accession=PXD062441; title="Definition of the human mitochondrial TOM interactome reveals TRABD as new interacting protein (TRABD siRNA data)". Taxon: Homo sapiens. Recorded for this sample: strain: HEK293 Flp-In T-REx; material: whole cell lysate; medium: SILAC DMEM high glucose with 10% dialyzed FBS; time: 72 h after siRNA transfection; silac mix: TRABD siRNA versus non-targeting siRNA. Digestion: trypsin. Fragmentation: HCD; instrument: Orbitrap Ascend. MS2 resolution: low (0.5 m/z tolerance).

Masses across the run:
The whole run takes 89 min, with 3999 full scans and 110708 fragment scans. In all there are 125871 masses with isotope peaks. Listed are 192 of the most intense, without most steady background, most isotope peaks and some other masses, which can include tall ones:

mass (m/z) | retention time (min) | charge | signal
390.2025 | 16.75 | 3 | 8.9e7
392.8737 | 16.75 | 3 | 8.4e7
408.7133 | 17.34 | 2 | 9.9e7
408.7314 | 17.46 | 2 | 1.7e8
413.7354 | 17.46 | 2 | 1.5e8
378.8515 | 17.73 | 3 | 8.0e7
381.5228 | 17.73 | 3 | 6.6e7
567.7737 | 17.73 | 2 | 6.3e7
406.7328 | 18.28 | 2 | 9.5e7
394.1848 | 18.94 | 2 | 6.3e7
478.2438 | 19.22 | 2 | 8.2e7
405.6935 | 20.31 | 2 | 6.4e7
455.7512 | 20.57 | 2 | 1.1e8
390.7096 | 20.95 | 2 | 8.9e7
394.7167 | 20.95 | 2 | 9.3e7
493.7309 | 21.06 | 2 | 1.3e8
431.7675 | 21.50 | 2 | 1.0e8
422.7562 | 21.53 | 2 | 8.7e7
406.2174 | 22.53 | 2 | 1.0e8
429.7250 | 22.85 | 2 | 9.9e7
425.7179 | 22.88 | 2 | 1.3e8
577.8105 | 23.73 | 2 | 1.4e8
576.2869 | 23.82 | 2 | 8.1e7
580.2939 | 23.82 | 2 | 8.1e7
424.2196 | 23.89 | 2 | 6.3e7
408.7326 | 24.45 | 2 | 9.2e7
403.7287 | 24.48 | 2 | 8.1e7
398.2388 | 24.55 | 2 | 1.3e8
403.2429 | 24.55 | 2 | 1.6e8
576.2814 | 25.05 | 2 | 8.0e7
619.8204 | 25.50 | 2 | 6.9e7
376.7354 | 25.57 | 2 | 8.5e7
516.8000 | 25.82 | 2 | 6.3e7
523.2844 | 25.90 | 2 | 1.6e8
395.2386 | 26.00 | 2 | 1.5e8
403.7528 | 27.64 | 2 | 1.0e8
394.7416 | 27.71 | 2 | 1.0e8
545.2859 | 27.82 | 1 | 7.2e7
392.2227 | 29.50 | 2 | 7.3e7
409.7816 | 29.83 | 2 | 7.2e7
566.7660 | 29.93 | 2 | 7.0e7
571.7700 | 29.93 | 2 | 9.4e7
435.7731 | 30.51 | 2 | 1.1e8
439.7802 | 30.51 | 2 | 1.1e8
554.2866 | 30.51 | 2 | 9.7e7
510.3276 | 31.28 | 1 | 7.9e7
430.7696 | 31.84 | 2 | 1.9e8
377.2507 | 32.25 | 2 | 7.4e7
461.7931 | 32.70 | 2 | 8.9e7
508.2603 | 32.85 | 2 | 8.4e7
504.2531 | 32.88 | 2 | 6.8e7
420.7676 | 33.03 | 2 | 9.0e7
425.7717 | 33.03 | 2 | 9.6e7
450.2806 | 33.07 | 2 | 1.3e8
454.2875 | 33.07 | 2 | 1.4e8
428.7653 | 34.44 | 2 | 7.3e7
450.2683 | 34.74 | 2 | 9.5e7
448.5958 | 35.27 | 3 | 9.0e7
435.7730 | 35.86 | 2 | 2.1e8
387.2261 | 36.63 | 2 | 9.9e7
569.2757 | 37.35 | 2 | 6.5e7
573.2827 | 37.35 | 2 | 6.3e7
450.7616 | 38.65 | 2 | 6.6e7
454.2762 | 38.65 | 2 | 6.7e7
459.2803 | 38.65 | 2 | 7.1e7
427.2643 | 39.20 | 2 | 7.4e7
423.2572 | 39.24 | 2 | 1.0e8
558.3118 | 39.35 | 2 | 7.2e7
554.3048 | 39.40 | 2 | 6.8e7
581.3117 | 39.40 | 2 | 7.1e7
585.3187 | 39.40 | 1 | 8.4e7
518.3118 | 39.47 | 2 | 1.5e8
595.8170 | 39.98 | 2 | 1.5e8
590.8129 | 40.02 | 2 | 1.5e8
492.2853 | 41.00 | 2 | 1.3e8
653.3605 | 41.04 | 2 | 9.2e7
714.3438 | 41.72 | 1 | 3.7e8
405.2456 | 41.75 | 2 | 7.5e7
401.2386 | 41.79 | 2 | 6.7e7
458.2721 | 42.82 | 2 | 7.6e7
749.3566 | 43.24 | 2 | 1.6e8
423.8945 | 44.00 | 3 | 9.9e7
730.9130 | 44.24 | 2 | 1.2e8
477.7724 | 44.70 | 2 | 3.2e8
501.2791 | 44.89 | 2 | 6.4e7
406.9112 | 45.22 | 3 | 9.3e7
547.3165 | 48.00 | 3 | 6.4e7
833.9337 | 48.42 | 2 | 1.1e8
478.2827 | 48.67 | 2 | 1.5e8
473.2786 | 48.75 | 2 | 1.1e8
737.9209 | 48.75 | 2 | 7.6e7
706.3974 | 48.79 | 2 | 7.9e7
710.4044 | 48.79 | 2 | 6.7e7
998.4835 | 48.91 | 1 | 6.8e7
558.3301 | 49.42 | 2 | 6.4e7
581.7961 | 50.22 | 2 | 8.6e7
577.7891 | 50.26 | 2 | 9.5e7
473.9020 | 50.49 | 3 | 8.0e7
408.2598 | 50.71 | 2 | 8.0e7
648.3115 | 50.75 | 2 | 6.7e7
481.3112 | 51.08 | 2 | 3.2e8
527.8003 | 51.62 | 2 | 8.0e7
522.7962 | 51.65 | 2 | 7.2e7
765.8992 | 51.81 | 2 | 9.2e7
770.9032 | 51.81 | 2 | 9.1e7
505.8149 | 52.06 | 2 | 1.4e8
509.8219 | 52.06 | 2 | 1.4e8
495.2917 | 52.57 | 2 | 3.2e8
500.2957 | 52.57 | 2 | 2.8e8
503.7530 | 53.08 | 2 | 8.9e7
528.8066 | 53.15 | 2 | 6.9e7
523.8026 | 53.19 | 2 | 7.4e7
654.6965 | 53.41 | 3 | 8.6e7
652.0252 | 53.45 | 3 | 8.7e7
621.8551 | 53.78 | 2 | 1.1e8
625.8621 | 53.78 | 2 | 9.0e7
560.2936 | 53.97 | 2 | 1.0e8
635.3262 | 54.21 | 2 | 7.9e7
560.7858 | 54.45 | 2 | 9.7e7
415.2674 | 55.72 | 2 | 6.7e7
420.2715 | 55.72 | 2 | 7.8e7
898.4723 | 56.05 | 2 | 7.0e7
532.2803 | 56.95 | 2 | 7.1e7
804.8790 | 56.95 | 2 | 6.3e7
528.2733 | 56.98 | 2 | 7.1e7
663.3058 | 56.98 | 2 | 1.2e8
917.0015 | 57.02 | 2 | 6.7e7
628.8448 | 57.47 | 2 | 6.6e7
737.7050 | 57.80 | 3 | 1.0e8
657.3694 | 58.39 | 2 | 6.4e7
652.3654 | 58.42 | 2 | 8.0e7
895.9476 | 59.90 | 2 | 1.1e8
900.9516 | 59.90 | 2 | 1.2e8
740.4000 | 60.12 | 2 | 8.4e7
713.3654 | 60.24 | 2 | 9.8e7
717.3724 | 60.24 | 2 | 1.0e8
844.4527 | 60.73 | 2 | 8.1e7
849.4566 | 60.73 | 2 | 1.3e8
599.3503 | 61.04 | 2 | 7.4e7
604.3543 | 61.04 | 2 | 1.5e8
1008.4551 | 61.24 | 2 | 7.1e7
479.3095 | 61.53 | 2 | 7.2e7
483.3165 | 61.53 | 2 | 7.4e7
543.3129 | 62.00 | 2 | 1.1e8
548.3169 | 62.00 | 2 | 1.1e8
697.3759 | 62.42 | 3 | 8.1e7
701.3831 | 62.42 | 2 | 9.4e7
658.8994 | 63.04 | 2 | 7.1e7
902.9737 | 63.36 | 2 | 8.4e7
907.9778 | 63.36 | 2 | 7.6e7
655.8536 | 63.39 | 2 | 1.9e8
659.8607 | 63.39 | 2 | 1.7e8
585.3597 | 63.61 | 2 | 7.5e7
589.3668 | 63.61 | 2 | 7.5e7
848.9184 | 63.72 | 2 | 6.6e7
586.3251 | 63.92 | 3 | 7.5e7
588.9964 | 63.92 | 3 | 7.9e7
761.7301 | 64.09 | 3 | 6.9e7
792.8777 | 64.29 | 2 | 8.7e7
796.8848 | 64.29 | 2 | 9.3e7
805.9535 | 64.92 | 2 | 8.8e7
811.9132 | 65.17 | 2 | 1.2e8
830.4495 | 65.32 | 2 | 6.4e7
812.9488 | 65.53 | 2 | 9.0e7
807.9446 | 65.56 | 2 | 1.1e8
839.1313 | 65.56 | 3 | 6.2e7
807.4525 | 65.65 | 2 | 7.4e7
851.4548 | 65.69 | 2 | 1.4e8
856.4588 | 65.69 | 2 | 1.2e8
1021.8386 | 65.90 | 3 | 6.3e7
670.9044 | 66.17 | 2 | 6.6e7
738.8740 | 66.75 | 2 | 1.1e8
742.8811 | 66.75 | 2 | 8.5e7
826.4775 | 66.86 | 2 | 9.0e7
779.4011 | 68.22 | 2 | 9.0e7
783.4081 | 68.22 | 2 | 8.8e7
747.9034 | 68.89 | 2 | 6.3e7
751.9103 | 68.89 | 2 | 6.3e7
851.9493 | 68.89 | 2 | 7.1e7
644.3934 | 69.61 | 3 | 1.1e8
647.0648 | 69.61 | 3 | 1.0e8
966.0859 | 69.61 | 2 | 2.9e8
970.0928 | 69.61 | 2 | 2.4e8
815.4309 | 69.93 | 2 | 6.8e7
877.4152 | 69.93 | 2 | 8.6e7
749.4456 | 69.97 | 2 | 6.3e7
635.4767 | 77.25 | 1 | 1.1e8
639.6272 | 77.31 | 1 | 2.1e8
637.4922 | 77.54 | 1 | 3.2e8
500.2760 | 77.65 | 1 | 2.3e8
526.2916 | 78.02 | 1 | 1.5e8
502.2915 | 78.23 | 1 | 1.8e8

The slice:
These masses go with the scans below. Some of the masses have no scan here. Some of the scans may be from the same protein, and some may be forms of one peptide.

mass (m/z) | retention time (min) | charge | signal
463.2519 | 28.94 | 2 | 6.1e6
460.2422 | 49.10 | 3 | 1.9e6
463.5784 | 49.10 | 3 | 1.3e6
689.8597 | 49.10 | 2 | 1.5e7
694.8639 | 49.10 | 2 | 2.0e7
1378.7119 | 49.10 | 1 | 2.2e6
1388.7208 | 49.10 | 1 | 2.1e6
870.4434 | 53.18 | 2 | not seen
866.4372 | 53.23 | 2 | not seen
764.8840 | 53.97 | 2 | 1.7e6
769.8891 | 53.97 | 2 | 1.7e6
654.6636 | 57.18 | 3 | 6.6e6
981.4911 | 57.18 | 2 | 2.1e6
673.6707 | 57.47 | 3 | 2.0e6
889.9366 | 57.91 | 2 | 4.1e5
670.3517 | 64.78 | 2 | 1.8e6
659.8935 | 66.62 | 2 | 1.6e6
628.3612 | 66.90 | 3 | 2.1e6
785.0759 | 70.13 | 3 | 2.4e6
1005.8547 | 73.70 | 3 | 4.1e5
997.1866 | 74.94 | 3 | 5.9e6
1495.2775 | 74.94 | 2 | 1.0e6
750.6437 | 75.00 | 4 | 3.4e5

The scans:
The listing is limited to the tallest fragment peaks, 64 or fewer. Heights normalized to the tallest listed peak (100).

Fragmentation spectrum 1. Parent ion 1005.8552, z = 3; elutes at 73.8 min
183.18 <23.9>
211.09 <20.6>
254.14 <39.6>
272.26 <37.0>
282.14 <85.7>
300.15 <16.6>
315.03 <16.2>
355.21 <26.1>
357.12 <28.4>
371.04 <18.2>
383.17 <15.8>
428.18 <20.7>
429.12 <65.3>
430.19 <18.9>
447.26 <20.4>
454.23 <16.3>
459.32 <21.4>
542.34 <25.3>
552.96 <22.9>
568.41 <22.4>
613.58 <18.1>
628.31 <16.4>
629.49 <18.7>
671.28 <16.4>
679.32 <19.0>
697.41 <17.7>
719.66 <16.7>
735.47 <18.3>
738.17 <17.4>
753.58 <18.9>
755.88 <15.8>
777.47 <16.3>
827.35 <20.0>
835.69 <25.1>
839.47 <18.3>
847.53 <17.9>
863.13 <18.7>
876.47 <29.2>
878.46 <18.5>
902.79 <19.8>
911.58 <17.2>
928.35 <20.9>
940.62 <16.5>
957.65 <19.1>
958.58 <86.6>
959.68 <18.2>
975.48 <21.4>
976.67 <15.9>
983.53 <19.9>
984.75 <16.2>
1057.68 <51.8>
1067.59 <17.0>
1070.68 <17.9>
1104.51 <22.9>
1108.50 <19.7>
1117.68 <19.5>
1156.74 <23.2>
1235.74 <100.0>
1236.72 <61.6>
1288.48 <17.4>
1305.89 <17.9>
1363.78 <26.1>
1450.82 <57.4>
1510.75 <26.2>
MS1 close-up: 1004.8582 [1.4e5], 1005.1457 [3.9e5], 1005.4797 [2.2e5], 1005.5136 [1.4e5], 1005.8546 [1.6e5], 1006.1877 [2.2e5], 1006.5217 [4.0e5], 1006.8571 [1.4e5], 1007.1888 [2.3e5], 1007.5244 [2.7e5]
Putative peptide: LM[Oxidation]EPIYLVEIQC[Carbamidomethyl]PEQVVGGIYGVLNR[Label:13C(6)15N(4)]
How sure: 0.85
Source protein: Elongation factor 2 (EEF2, P13639)
Peak annotations:
- 568.41: y5+
- 958.58: y9+
- 1057.68: y10+
- 1156.74: y11+
- 1510.75: y14+
- 755.88: y14++
- 1070.68: y19++
- 876.47: b7+
- 975.48: b8+
- 1104.51: b9+
- 552.96: b9++
- 753.58: b12++
- 282.14: y2-NH3+
- 940.62: y9-H2O+
- 959.68: y9+ isotope
- 976.67: b8+ isotope

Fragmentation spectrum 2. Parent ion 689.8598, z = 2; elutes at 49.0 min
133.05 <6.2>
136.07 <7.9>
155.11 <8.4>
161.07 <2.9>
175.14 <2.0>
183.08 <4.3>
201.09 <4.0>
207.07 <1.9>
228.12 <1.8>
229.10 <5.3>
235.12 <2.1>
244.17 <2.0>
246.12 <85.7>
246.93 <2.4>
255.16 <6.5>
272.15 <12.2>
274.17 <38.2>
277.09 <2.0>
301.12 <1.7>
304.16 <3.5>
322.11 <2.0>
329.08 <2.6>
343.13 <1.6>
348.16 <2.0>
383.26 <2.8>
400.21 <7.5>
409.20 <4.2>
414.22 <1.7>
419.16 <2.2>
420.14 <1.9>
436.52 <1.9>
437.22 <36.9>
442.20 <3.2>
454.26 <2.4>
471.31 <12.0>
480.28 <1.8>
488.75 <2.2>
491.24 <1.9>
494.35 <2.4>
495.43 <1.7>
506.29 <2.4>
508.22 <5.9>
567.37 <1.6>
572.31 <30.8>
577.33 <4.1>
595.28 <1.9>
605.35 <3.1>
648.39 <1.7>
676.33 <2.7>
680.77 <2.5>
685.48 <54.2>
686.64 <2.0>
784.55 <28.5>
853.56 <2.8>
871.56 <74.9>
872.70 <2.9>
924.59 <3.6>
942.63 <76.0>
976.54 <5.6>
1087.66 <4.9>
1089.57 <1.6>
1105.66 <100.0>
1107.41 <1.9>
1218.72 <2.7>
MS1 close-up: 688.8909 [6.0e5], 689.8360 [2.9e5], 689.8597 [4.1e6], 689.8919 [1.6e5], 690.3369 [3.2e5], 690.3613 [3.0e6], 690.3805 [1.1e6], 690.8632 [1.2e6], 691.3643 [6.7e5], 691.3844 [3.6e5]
Putative peptide: C[Carbamidomethyl]LYASVLTAQPR
How sure: 0.99
Source protein: Elongation factor 2 (EEF2, P13639)
Peak annotations:
- 175.14: y1+
- 272.15: y2+
- 400.21: y3+
- 471.31: y4+
- 572.31: y5+
- 685.48: y6+
- 784.55: y7+
- 871.56: y8+
- 942.63: y9+
- 1105.66: y10+
- 1218.72: y11+
- 274.17: b2+
- 437.22: b3+
- 508.22: b4+
- 595.28: b5+
- 255.16: y2-NH3+
- 383.26: y3-NH3+
- 454.26: y4-NH3+
- 853.56: y8-H2O+
- 924.59: y9-H2O+
- 1087.66: y10-H2O+
- 419.16: b3-H2O+
- 577.33: b5-H2O+
- 676.33: b6-H2O+
- 1089.57: b10-H2O+
- 133.05: a1+
- 246.12: a2+
- 409.20: a3+
- 136.07: imm. Y
- 686.64: y6+ isotope
- 872.70: y8+ isotope

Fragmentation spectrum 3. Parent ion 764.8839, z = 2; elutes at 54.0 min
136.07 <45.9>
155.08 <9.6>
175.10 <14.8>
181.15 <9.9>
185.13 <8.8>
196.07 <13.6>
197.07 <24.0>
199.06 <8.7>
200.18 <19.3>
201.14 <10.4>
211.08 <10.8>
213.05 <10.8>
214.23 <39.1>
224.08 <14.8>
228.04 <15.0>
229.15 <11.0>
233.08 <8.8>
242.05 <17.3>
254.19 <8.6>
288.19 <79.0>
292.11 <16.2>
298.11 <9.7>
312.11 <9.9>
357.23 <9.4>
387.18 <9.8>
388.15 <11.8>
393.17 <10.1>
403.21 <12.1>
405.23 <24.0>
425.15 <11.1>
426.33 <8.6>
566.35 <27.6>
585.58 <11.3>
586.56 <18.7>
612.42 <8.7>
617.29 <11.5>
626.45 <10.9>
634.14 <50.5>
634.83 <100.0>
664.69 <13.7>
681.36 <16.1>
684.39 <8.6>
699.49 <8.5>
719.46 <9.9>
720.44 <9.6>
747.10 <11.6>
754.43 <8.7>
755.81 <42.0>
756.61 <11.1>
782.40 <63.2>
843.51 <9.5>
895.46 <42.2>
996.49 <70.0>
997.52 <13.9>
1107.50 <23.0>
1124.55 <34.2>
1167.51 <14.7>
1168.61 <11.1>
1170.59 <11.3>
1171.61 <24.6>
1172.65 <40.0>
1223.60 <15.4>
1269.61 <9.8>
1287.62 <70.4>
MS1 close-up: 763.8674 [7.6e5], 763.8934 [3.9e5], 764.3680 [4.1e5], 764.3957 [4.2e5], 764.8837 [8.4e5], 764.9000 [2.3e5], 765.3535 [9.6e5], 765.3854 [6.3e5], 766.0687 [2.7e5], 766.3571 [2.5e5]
Putative peptide: QLYQTLTDYDIR
How sure: 0.99
Source protein: Casein kinase II subunit alpha (CSNK2A1, P68400) (or a close relative)
Peak annotations:
- 175.10: y1+
- 288.19: y2+
- 403.21: y3+
- 566.35: y4+
- 681.36: y5+
- 782.40: y6+
- 895.46: y7+
- 996.49: y8+
- 1124.55: y9+
- 1287.62: y10+
- 242.05: b2+
- 405.23: b3+
- 634.14: b5+
- 1107.50: y9-NH3+
- 1269.61: y10-H2O+
- 224.08: b2-H2O+
- 387.18: b3-H2O+
- 388.15: b3-NH3+
- 617.29: b5-NH3+
- 1223.60: b10-H2O+
- 214.23: a2+
- 755.81: precursor-H2O++
- 136.07: imm. Y
- 997.52: y8+ isotope

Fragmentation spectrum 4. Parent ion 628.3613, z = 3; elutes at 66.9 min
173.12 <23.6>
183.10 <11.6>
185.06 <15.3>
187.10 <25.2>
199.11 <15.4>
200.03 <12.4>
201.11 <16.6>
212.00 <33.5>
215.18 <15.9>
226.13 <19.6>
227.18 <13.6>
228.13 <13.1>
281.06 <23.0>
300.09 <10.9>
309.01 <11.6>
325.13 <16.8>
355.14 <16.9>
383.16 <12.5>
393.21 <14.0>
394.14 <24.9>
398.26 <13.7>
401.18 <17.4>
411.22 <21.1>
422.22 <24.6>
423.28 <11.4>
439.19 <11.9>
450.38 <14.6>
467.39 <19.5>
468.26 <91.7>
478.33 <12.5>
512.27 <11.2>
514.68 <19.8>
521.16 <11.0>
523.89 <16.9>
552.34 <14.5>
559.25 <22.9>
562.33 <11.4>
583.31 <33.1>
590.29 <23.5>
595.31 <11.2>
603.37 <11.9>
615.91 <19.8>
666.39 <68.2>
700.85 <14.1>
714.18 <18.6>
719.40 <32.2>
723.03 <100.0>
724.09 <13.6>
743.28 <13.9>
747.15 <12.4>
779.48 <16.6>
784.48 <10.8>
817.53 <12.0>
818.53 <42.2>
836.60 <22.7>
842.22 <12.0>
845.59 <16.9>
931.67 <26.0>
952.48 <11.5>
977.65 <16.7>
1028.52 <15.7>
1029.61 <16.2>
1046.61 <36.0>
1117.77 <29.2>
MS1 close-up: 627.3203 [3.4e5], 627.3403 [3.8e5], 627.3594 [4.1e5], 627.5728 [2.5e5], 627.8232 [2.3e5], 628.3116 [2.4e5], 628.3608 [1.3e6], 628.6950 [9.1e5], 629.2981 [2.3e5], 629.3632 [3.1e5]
Putative peptide: GGPNIITLADIVK[Label:13C(6)15N(2)]DPVSR[Label:13C(6)15N(4)]
How sure: 0.99
Source protein: Casein kinase II subunit alpha (CSNK2A1, P68400) (or a close relative)
Peak annotations:
- 185.06: y1+
- 468.26: y4+
- 583.31: y5+
- 719.40: y6+
- 818.53: y7+
- 931.67: y8+
- 1046.61: y9+
- 523.89: y9++
- 1117.77: y10+
- 559.25: y10++
- 615.91: y11++
- 666.39: y12++
- 723.03: y13++
- 779.48: y14++
- 836.60: y15++
- 212.00: b3+
- 439.19: b5+
- 552.34: b6+
- 952.48: b10+
- 1029.61: y9-NH3+
- 422.22: b5-NH3+
- 411.22: a5+ or y11+++

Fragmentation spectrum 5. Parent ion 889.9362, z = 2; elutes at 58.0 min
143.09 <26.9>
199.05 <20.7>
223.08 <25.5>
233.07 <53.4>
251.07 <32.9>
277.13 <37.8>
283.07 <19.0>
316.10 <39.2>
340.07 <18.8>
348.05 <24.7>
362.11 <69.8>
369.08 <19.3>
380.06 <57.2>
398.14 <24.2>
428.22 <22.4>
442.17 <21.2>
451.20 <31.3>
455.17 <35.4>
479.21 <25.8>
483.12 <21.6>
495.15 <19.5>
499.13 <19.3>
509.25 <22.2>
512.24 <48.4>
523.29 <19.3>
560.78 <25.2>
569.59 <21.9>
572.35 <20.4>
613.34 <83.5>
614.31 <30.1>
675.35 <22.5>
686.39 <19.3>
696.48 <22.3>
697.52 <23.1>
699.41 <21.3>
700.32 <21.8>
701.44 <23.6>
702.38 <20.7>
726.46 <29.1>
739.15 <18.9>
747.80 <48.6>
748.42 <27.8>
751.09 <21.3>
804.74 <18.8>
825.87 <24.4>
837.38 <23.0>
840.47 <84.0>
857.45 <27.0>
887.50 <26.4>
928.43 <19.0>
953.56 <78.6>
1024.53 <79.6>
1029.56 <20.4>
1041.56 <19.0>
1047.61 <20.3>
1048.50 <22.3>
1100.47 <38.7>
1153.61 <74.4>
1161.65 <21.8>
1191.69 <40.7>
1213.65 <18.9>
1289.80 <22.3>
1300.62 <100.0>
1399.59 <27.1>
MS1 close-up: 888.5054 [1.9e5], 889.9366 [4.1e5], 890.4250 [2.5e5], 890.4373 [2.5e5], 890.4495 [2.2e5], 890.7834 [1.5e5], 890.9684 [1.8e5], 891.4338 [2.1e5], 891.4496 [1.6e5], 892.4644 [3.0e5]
Putative peptide: YSEVFEAINITNNEK[Label:13C(6)15N(2)]
How sure: 0.99
Source protein: Casein kinase II subunit alpha (CSNK2A1, P68400) (or a close relative)
Peak annotations:
- 398.14: y3+
- 512.24: y4+
- 613.34: y5+
- 726.46: y6+
- 840.47: y7+
- 953.56: y8+
- 1024.53: y9+
- 1153.61: y10+
- 1300.62: y11+
- 1399.59: y12+
- 700.32: y12++
- 251.07: b2+
- 380.06: b3+
- 479.21: b4+
- 495.15: y4-NH3+
- 233.07: b2-H2O+
- 362.11: b3-H2O+
- 223.08: a2+
- 451.20: a4+
- 614.31: y5+ isotope

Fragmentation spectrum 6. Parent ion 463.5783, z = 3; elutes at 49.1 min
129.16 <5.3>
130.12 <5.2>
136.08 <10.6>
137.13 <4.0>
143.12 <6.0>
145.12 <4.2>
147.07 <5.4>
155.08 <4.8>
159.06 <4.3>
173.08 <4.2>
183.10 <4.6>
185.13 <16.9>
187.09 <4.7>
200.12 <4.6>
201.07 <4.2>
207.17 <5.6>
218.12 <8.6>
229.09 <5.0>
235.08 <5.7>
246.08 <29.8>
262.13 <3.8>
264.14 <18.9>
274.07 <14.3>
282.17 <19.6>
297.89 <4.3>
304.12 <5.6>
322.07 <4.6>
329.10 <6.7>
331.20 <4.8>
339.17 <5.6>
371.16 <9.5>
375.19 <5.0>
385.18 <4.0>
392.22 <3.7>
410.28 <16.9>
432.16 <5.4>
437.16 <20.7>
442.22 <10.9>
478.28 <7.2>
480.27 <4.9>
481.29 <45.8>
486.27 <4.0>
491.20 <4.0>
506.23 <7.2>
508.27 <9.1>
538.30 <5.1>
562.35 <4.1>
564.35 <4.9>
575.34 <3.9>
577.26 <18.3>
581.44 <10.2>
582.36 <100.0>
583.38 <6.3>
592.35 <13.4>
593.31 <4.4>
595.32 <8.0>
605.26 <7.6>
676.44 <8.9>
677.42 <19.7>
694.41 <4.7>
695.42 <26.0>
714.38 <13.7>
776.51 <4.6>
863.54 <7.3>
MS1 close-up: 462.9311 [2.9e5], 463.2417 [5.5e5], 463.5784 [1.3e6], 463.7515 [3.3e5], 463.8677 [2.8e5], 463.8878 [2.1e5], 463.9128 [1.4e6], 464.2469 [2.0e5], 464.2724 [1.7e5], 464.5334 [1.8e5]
Compared with scan 2, this peptide measures about 10.01 Da heavier. The peaks in common include that scan's b2+, b3+, b4+ and b5+. Shifted by that mass: scan 2's y1+ to 185.13, y2+ to 282.17, y3+ to 410.28, y4+ to 481.29, y5+ to 582.36.
Putative peptide: C[Carbamidomethyl]LYASVLTAQPR[Label:13C(6)15N(4)]
How sure: 0.99
Source protein: Elongation factor 2 (EEF2, P13639)
Peak annotations:
- 185.13: y1+
- 282.17: y2+
- 410.28: y3+
- 481.29: y4+
- 582.36: y5+
- 695.42: y6+
- 274.07: b2+
- 437.16: b3+
- 508.27: b4+
- 595.32: b5+
- 694.41: b6+
- 264.14: y2-H2O+
- 392.22: y3-H2O+
- 564.35: y5-H2O+
- 677.42: y6-H2O+
- 776.51: y7-H2O+
- 863.54: y8-H2O+
- 577.26: b5-H2O+
- 246.08: a2+
- 136.08: imm. Y
- 583.38: y5+ isotope

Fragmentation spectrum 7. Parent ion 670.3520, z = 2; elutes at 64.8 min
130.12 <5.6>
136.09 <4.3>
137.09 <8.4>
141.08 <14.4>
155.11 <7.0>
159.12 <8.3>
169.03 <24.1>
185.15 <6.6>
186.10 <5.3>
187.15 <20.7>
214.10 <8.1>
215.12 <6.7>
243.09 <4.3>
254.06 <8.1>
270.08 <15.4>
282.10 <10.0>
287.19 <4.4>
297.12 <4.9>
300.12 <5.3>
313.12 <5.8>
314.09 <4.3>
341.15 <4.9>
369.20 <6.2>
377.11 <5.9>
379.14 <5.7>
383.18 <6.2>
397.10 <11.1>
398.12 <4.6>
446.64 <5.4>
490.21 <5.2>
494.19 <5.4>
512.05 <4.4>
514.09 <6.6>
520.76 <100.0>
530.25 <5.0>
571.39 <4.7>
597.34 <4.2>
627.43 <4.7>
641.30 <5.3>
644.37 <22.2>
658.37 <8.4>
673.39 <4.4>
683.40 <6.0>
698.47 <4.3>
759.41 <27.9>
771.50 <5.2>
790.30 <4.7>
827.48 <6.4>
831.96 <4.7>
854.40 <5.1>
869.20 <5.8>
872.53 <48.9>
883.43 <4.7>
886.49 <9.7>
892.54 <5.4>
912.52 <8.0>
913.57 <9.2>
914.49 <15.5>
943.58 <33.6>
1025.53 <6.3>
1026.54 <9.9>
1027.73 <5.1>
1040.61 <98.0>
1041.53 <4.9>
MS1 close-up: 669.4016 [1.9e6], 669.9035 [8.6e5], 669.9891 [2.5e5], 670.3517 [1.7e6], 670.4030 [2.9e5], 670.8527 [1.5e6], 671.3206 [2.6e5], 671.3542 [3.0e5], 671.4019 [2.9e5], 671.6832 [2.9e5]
Putative peptide: EGIPALDNFLDK[Label:13C(6)15N(2)]
How sure: 0.99
Source protein: Elongation factor 2 (EEF2, P13639)
Peak annotations:
- 155.11: y1+
- 270.08: y2+
- 383.18: y3+
- 530.25: y4+
- 644.37: y5+
- 759.41: y6+
- 872.53: y7+
- 943.58: y8+
- 1040.61: y9+
- 520.76: y9++
- 187.15: b2+
- 300.12: b3+
- 397.10: b4+
- 137.09: y1-H2O+
- 627.43: y5-NH3+
- 854.40: y7-H2O+
- 169.03: b2-H2O+
- 282.10: b3-H2O+
- 379.14: b4-H2O+
- 159.12: a2+
- 369.20: a4+
- 1041.53: y9+ isotope

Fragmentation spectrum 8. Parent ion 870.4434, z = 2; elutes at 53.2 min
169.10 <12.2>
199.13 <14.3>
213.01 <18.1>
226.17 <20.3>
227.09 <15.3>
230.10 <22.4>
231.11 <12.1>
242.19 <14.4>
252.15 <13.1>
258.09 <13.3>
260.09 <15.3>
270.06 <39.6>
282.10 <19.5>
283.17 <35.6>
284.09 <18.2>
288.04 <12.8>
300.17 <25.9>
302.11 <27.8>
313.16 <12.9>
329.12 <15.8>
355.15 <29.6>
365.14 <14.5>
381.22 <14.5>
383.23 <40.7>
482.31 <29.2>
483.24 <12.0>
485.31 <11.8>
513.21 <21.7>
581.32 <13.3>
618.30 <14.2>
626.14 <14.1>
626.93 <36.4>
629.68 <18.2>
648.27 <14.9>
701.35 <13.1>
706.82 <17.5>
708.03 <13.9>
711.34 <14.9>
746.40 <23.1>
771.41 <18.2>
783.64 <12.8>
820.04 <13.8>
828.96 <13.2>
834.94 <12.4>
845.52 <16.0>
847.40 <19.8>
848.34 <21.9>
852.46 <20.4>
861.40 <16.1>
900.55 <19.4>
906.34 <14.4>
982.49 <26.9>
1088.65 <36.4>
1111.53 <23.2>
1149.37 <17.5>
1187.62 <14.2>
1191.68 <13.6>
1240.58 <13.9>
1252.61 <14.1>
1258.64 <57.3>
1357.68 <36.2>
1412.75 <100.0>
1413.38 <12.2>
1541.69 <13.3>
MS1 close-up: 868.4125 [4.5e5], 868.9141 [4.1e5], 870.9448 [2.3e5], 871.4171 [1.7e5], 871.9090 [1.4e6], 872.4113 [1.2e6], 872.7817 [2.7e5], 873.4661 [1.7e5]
Putative peptide: TPALVFEHVNNTDFK[Label:13C(6)15N(2)]
How sure: 0.99
Source protein: Casein kinase II subunit alpha (CSNK2A1, P68400) (or a close relative)
Peak annotations:
- 302.11: y2+
- 746.40: y6+
- 845.52: y7+
- 982.49: y8+
- 1111.53: y9+
- 1258.64: y10+
- 1357.68: y11+
- 1541.69: y13+
- 771.41: y13++
- 820.04: y14++
- 199.13: b2+
- 270.06: b3+
- 383.23: b4+
- 482.31: b5+
- 1240.58: y10-H2O+
- 252.15: b3-H2O+
- 365.14: b4-H2O+
- 242.19: a3+
- 355.15: a4+
- 861.40: precursor-H2O++
- 483.24: b5+ isotope

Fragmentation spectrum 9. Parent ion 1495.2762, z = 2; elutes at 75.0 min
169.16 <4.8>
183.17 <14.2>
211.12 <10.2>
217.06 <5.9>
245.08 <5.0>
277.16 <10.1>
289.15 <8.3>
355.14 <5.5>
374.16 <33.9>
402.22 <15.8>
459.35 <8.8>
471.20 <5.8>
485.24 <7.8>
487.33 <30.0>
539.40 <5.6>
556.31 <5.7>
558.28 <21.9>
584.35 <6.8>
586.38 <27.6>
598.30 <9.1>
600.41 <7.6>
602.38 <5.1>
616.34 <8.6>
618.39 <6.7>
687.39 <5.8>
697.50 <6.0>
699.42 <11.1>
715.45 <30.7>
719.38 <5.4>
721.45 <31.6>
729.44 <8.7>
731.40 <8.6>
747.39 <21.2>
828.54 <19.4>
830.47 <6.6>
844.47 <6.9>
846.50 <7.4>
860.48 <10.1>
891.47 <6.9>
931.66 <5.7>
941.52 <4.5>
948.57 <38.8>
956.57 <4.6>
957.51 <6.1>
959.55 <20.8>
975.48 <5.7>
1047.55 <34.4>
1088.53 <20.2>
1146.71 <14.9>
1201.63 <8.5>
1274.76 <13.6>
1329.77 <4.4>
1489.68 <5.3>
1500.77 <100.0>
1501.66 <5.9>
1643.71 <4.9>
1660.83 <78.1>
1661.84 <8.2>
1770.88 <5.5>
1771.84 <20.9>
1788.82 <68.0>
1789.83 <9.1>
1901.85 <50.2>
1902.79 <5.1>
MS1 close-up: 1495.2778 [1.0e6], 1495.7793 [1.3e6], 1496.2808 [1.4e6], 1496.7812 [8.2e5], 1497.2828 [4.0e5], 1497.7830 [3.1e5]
Putative peptide: LMEPIYLVEIQC[Carbamidomethyl]PEQVVGGIYGVLNR
How sure: 0.99
Source protein: Elongation factor 2 (EEF2, P13639)
Peak annotations:
- 289.15: y2+
- 402.22: y3+
- 558.28: y5+
- 721.45: y6+
- 891.47: y8+
- 948.57: y9+
- 1047.55: y10+
- 1146.71: y11+
- 1274.76: y12+
- 1500.77: y14+
- 1660.83: y15+
- 1788.82: y16+
- 1901.85: y17+
- 245.08: b2+
- 374.16: b3+
- 471.20: b4+
- 584.35: b5+
- 747.39: b6+
- 860.48: b7+
- 959.55: b8+
- 1088.53: b9+
- 1201.63: b10+
- 1329.77: b11+
- 1489.68: b12+
- 1643.71: y15-NH3+
- 1770.88: y16-H2O+
- 1771.84: y16-NH3+
- 729.44: b6-H2O+
- 941.52: b8-H2O+
- 217.06: a2+
- 556.31: a5+
- 719.38: a6+
- 1501.66: y14+ isotope
- 1661.84: y15+ isotope
- 1789.83: y16+ isotope
- 1902.79: y17+ isotope

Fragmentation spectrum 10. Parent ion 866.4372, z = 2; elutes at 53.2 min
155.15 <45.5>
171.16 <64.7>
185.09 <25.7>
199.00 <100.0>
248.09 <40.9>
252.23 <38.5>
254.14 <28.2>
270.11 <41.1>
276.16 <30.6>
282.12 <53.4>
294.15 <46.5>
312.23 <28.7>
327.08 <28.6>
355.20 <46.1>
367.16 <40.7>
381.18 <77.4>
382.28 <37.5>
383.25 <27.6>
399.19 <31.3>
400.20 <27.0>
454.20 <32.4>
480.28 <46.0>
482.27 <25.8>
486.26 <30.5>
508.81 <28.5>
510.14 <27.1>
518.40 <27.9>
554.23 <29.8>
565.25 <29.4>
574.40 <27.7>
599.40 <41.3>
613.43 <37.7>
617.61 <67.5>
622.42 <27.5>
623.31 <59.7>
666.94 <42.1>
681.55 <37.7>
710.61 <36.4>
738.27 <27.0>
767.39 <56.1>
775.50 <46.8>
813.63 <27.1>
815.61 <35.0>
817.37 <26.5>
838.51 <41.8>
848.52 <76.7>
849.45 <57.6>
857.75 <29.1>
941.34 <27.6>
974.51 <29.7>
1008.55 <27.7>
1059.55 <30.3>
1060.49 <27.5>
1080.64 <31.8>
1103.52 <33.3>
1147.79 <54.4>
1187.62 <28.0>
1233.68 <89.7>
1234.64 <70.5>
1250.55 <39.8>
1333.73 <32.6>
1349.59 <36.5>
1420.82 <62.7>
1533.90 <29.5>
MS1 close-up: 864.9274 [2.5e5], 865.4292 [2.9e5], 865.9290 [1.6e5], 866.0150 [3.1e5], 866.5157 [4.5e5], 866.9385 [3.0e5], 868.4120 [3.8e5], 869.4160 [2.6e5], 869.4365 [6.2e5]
Relative to scan 8, the neutral mass is about 8.01 Da lighter. Shared peaks include that scan's b2+, b3+ and b5+. Shifted by that mass: that scan's y2+ to 294.15, y6+ to 738.27, y8+ to 974.51, y9+ to 1103.52, y10+ to 1250.55.
Putative peptide: TPALVFEHVNNTDFK
How sure: 0.99
Source protein: Casein kinase II subunit alpha (CSNK2A1, P68400) (or a close relative)
Peak annotations:
- 294.15: y2+
- 510.14: y4+
- 738.27: y6+
- 974.51: y8+
- 1103.52: y9+
- 1250.55: y10+
- 1349.59: y11+
- 1533.90: y13+
- 767.39: y13++
- 199.00: b2+
- 270.11: b3+
- 482.27: b5+
- 276.16: y2-H2O+
- 171.16: a2+
- 857.75: precursor-H2O++

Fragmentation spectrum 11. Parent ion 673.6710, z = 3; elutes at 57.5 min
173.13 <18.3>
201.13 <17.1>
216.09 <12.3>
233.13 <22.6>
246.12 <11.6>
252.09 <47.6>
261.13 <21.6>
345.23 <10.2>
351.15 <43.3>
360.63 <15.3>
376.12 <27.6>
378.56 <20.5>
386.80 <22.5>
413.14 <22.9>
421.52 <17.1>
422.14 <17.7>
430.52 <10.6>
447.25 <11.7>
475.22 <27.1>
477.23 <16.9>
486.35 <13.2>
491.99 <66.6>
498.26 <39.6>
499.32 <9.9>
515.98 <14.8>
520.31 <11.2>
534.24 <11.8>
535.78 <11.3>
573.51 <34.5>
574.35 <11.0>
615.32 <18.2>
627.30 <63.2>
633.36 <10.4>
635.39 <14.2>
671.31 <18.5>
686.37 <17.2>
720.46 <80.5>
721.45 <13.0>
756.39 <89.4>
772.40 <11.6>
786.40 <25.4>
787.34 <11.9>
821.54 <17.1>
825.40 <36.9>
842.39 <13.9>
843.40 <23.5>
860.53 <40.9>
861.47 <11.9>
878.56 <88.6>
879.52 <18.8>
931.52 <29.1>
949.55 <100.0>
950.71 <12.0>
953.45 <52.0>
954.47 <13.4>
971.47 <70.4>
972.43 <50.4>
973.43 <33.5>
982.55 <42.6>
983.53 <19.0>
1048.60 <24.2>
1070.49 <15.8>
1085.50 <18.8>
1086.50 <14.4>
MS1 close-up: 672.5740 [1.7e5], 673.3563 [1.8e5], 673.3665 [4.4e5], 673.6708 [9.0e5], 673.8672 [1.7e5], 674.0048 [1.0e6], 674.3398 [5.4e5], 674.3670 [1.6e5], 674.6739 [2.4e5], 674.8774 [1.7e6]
Putative peptide: [Carbamidomethyl]-GHVFEESQVAGTPMFVVK
How sure: 0.50
Competing matches: GH[Carbamidomethyl]VFEESQVAGTPMFVVK (confidence 0.25)
Positional isomers that this scan does not fully resolve.
Source protein: Elongation factor 2 (EEF2, P13639), if the peptide is right
Peak annotations (best match):
- 246.12: y2+
- 345.23: y3+
- 173.13: y3++
- 720.46: y6+
- 821.54: y7+
- 878.56: y8+
- 949.55: y9+
- 1048.60: y10+
- 252.09: b2+
- 351.15: b3+
- 498.26: b4+
- 627.30: b5+
- 756.39: b6+
- 843.40: b7+
- 971.47: b8+
- 486.35: b8++
- 1070.49: b9+
- 535.78: b9++
- 860.53: y8-H2O+
- 931.52: y9-H2O+
- 515.98: y10-H2O++
- 825.40: b7-H2O+
- 475.22: y9++ or y4-NH3+
- 953.45: b8-H2O+ or y17++
- 499.32: b4+ isotope
- 721.45: y6+ isotope
- 879.52: y8+ isotope
- 950.71: y9+ isotope
- 972.43: b8+ isotope

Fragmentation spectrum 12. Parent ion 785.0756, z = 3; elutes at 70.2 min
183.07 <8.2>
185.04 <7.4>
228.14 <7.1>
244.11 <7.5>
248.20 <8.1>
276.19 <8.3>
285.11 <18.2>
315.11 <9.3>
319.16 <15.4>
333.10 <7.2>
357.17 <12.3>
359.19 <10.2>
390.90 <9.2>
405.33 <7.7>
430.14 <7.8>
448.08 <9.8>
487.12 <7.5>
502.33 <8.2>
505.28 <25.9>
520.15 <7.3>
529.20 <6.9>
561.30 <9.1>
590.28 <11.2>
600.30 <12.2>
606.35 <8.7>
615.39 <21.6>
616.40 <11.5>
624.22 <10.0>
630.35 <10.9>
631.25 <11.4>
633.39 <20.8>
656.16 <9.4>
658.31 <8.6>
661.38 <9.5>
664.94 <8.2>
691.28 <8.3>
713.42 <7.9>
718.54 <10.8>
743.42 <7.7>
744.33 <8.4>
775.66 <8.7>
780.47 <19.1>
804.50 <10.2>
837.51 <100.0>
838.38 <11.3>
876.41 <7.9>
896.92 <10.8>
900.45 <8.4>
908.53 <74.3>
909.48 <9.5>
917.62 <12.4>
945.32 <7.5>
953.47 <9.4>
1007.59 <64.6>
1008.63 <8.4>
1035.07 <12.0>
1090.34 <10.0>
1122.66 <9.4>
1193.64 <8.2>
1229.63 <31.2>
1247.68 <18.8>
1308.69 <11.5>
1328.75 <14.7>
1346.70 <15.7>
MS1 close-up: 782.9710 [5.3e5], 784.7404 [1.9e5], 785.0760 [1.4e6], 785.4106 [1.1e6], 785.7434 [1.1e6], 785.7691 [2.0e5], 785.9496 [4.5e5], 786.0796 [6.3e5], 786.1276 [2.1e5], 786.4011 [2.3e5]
Putative peptide: GVQYLNEIKDSVVAGFQWATK
How sure: 0.99
Source protein: Elongation factor 2 (EEF2, P13639)
Peak annotations:
- 248.20: y2+
- 319.16: y3+
- 505.28: y4+
- 633.39: y5+
- 780.47: y6+
- 390.90: y6++
- 837.51: y7+
- 908.53: y8+
- 1007.59: y9+
- 1193.64: y11+
- 1308.69: y12+
- 775.66: y14++
- 896.92: y16++
- 953.47: y17++
- 1035.07: y18++
- 285.11: b3+
- 561.30: b5+
- 804.50: b7+
- 917.62: b8+
- 1247.68: b11+
- 624.22: b11++
- 1346.70: b12+
- 430.14: b4-H2O+
- 658.31: b6-NH3+
- 900.45: b8-NH3+
- 1229.63: b11-H2O+
- 1328.75: b12-H2O+
- 664.94: b12-H2O++
- 615.39: y5-H2O+ or b11-H2O++
- 838.38: y7+ isotope
- 909.48: y8+ isotope
- 1008.63: y9+ isotope

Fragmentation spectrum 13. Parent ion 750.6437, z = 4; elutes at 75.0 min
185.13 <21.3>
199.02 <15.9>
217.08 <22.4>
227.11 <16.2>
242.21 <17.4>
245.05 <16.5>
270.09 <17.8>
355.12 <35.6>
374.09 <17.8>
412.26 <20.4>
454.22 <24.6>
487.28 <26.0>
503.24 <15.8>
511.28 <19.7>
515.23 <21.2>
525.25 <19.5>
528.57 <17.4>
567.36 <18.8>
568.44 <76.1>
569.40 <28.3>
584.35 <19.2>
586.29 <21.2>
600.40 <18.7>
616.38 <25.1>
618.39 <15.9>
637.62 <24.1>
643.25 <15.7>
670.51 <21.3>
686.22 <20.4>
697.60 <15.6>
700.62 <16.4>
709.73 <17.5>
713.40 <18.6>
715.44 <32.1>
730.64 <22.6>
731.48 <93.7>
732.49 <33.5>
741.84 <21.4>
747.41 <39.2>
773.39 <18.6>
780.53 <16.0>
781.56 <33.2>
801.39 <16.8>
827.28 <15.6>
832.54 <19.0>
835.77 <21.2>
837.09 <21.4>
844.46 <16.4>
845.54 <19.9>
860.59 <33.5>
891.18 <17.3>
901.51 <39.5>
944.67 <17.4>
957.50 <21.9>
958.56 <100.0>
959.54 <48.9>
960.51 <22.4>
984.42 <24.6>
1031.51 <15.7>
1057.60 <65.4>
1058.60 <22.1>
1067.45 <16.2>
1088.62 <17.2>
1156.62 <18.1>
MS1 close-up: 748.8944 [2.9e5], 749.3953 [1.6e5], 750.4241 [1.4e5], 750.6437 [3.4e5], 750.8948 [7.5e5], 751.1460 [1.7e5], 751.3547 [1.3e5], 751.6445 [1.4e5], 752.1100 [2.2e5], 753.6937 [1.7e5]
Relative to scan 9, the neutral mass is about 10.01 Da heavier. Recurring here: that scan's b5+, b6+, b7+ and b9+. Moved by the same mass: that scan's y3+ to 412.26, y5+ to 568.44, y6+ to 731.48, y8+ to 901.51, y9+ to 958.56.
Putative peptide: LMEPIYLVEIQC[Carbamidomethyl]PEQVVGGIYGVLNR[Label:13C(6)15N(4)]
How sure: 0.99
Source protein: Elongation factor 2 (EEF2, P13639)
Peak annotations:
- 185.13: y1+
- 412.26: y3+
- 511.28: y4+
- 568.44: y5+
- 731.48: y6+
- 844.46: y7+
- 901.51: y8+
- 958.56: y9+
- 1057.60: y10+
- 1156.62: y11+
- 584.35: b5+
- 747.41: b6+
- 860.59: b7+
- 1088.62: b9+
- 713.40: y6-H2O+
- 227.11: b2-H2O+
- 217.08: a2+
- 832.54: a7+
- 569.40: y5+ isotope
- 732.49: y6+ isotope
- 1058.60: y10+ isotope

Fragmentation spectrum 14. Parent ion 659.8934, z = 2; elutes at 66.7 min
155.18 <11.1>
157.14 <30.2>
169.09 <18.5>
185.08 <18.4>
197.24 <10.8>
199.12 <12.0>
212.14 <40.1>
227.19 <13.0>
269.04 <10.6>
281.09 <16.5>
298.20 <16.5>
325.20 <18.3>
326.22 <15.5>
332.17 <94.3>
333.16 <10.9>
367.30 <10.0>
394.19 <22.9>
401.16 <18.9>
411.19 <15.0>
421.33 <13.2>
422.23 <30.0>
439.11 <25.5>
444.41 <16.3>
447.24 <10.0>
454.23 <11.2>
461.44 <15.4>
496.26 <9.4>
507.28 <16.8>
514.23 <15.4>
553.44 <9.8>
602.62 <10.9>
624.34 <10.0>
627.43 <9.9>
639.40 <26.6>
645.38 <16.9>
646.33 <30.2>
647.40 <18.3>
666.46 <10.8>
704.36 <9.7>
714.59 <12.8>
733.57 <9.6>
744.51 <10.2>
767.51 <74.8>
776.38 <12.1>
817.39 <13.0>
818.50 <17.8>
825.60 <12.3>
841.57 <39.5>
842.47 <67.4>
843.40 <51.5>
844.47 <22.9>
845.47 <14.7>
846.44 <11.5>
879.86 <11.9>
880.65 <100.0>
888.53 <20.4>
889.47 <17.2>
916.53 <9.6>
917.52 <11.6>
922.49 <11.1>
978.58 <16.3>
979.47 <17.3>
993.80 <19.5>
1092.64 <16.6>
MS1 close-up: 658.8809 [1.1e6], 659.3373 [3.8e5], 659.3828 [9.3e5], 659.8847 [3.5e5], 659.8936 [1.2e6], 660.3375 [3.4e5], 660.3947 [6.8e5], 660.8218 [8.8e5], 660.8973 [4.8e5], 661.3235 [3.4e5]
Relative to scan 4, the neutral mass is about 564.29 Da lighter. Shared peaks include that scan's b3+ and b5+. Shifted by that mass: that scan's y6+ to 155.18 (y1+ here), y8+ to 367.30 (y3+ here), y10+ to 553.44 (y5+ here).
Putative peptide: GGPNIITLADIVK[Label:13C(6)15N(2)]
How sure: 0.99
Source protein: Casein kinase II subunit alpha (CSNK2A1, P68400) (or a close relative)
Peak annotations:
- 155.18: y1+
- 367.30: y3+
- 553.44: y5+
- 666.46: y6+
- 767.51: y7+
- 880.65: y8+
- 993.80: y9+
- 212.14: b3+
- 439.11: b5+
- 421.33: b5-H2O+
- 422.23: b5-NH3+
- 298.20: a4+
- 411.19: a5+

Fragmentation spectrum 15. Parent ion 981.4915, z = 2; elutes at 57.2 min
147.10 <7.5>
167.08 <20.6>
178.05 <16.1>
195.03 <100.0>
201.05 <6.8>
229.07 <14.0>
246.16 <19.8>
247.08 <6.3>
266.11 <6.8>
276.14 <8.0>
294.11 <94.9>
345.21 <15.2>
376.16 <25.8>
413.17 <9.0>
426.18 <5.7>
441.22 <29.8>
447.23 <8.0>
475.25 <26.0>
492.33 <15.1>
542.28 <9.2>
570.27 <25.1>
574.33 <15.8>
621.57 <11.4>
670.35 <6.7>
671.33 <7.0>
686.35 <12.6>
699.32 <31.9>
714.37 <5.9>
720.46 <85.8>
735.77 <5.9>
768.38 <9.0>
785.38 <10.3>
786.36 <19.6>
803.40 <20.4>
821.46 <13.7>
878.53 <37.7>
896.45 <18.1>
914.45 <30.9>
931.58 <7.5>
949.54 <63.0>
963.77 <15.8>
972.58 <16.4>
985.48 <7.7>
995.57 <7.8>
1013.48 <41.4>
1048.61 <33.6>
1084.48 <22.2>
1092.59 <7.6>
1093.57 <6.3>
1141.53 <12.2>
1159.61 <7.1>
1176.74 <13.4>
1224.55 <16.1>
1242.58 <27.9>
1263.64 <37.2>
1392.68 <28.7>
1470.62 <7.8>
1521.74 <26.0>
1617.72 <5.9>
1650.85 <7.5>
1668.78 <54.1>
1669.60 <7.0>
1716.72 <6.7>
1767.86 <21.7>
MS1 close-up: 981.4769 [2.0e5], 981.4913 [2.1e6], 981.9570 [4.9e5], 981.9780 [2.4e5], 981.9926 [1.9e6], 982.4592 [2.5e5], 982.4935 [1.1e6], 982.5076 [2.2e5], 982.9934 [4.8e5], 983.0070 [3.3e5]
Putative peptide: GHVFEESQVAGTPMFVVK
How sure: 0.99
Source protein: Elongation factor 2 (EEF2, P13639)
Peak annotations:
- 147.10: y1+
- 246.16: y2+
- 345.21: y3+
- 492.33: y4+
- 720.46: y6+
- 821.46: y7+
- 878.53: y8+
- 949.54: y9+
- 1048.61: y10+
- 1176.74: y11+
- 1263.64: y12+
- 1392.68: y13+
- 1521.74: y14+
- 1668.78: y15+
- 1767.86: y16+
- 195.03: b2+
- 294.11: b3+
- 441.22: b4+
- 570.27: b5+
- 699.32: b6+
- 786.36: b7+
- 914.45: b8+
- 1013.48: b9+
- 1084.48: b10+
- 1141.53: b11+
- 1242.58: b12+
- 670.35: b13++
- 1470.62: b14+
- 735.77: b14++
- 1617.72: b15+
- 1716.72: b16+
- 229.07: y2-NH3+
- 803.40: y7-H2O+
- 931.58: y9-H2O+
- 1159.61: y11-NH3+
- 1650.85: y15-H2O+
- 178.05: b2-NH3+
- 276.14: b3-H2O+
- 768.38: b7-H2O+
- 896.45: b8-H2O+
- 995.57: b9-H2O+
- 1224.55: b12-H2O+
- 167.08: a2+
- 266.11: a3+
- 413.17: a4+
- 542.28: a5+
- 671.33: a6+
- 985.48: a9+
- 475.25: y4-NH3+ or y9++
- 972.58: precursor-H2O++
- 1669.60: y15+ isotope

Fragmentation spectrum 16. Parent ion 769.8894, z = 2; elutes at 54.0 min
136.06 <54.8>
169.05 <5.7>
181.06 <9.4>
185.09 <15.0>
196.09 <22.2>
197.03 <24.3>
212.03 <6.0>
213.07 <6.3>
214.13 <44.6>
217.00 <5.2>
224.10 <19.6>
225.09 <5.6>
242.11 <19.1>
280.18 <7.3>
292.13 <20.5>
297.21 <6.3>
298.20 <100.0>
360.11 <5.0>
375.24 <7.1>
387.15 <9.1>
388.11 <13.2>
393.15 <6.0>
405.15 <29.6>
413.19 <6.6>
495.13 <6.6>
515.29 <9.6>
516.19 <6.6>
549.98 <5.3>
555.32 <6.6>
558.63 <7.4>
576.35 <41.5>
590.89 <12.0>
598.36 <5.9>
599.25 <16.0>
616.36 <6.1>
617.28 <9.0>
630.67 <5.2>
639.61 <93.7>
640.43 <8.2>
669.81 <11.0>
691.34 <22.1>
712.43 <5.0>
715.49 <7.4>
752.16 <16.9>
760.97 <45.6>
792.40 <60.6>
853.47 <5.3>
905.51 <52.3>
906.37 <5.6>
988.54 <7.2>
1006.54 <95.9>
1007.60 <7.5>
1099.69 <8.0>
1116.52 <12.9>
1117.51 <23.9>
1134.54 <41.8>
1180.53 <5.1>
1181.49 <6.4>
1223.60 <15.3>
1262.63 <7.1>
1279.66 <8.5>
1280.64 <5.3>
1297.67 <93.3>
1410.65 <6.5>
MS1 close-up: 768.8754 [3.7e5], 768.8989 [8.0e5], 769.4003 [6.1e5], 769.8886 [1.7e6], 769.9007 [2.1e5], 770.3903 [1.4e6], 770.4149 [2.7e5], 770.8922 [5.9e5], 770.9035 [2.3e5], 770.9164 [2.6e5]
Relative to scan 3, the neutral mass is about 10.01 Da heavier. Recurring here: scan 3's b2+ and b3+. Moved by the same mass: scan 3's y1+ to 185.09, y2+ to 298.20, y3+ to 413.19, y4+ to 576.35, y5+ to 691.34.
Putative peptide: QLYQTLTDYDIR[Label:13C(6)15N(4)]
How sure: 0.99
Source protein: Casein kinase II subunit alpha (CSNK2A1, P68400) (or a close relative)
Peak annotations:
- 185.09: y1+
- 298.20: y2+
- 413.19: y3+
- 576.35: y4+
- 691.34: y5+
- 792.40: y6+
- 905.51: y7+
- 1006.54: y8+
- 1134.54: y9+
- 1297.67: y10+
- 1410.65: y11+
- 242.11: b2+
- 405.15: b3+
- 280.18: y2-H2O+
- 988.54: y8-H2O+
- 1116.52: y9-H2O+
- 1117.51: y9-NH3+
- 1279.66: y10-H2O+
- 224.10: b2-H2O+
- 387.15: b3-H2O+
- 388.11: b3-NH3+
- 515.29: b4-H2O+
- 616.36: b5-H2O+
- 617.28: b5-NH3+
- 1223.60: b10-H2O+
- 214.13: a2+
- 760.97: precursor-H2O++
- 136.06: imm. Y
- 906.37: y7+ isotope
- 1007.60: y8+ isotope

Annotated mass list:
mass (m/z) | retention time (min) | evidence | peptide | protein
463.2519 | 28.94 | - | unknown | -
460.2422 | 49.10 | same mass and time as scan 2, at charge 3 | C[Carbamidomethyl]LYASVLTAQPR | EEF2
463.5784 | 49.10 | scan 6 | C[Carbamidomethyl]LYASVLTAQPR[Label:13C(6)15N(4)] | EEF2
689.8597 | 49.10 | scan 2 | C[Carbamidomethyl]LYASVLTAQPR | EEF2
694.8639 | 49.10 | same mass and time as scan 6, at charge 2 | C[Carbamidomethyl]LYASVLTAQPR[Label:13C(6)15N(4)] | EEF2
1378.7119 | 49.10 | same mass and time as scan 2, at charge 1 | C[Carbamidomethyl]LYASVLTAQPR | EEF2
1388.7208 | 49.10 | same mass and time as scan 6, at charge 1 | C[Carbamidomethyl]LYASVLTAQPR[Label:13C(6)15N(4)] | EEF2
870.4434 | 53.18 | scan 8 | TPALVFEHVNNTDFK[Label:13C(6)15N(2)] | CSNK2A1 (or a close relative)
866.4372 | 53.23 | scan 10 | TPALVFEHVNNTDFK | CSNK2A1 (or a close relative)
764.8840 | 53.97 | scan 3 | QLYQTLTDYDIR | CSNK2A1 (or a close relative)
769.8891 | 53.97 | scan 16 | QLYQTLTDYDIR[Label:13C(6)15N(4)] | CSNK2A1 (or a close relative)
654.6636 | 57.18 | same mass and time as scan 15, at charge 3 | GHVFEESQVAGTPMFVVK | EEF2
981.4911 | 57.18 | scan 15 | GHVFEESQVAGTPMFVVK | EEF2
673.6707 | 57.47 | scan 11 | [Carbamidomethyl]-GHVFEESQVAGTPMFVVK (only a guess) | EEF2, if the peptide is right
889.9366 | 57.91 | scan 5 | YSEVFEAINITNNEK[Label:13C(6)15N(2)] | CSNK2A1 (or a close relative)
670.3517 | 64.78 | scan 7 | EGIPALDNFLDK[Label:13C(6)15N(2)] | EEF2
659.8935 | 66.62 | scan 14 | GGPNIITLADIVK[Label:13C(6)15N(2)] | CSNK2A1 (or a close relative)
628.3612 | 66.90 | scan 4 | GGPNIITLADIVK[Label:13C(6)15N(2)]DPVSR[Label:13C(6)15N(4)] | CSNK2A1 (or a close relative)
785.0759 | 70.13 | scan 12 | GVQYLNEIKDSVVAGFQWATK | EEF2
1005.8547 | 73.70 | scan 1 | LM[Oxidation]EPIYLVEIQC[Carbamidomethyl]PEQVVGGIYGVLNR[Label:13C(6)15N(4)] | EEF2
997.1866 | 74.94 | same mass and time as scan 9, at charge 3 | LMEPIYLVEIQC[Carbamidomethyl]PEQVVGGIYGVLNR | EEF2
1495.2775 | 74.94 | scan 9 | LMEPIYLVEIQC[Carbamidomethyl]PEQVVGGIYGVLNR | EEF2
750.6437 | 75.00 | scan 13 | LMEPIYLVEIQC[Carbamidomethyl]PEQVVGGIYGVLNR[Label:13C(6)15N(4)] | EEF2

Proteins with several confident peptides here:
- Scans 1, 2, 6, 7, 9, 12, 13 and 15: 5 peptides of Elongation factor 2 (EEF2, P13639). These scans cover residues 668-688, 728-765, 768-785 and 846-857 of its 858 residues. Scan 11 may belong here too.
- Scans 3, 4, 5, 8, 10, 14 and 16: 5 peptides of Casein kinase II subunit alpha (CSNK2A1, P68400). These scans cover residues 50-64 and 90-134 of its 391 residues. Each could also come from a close relative.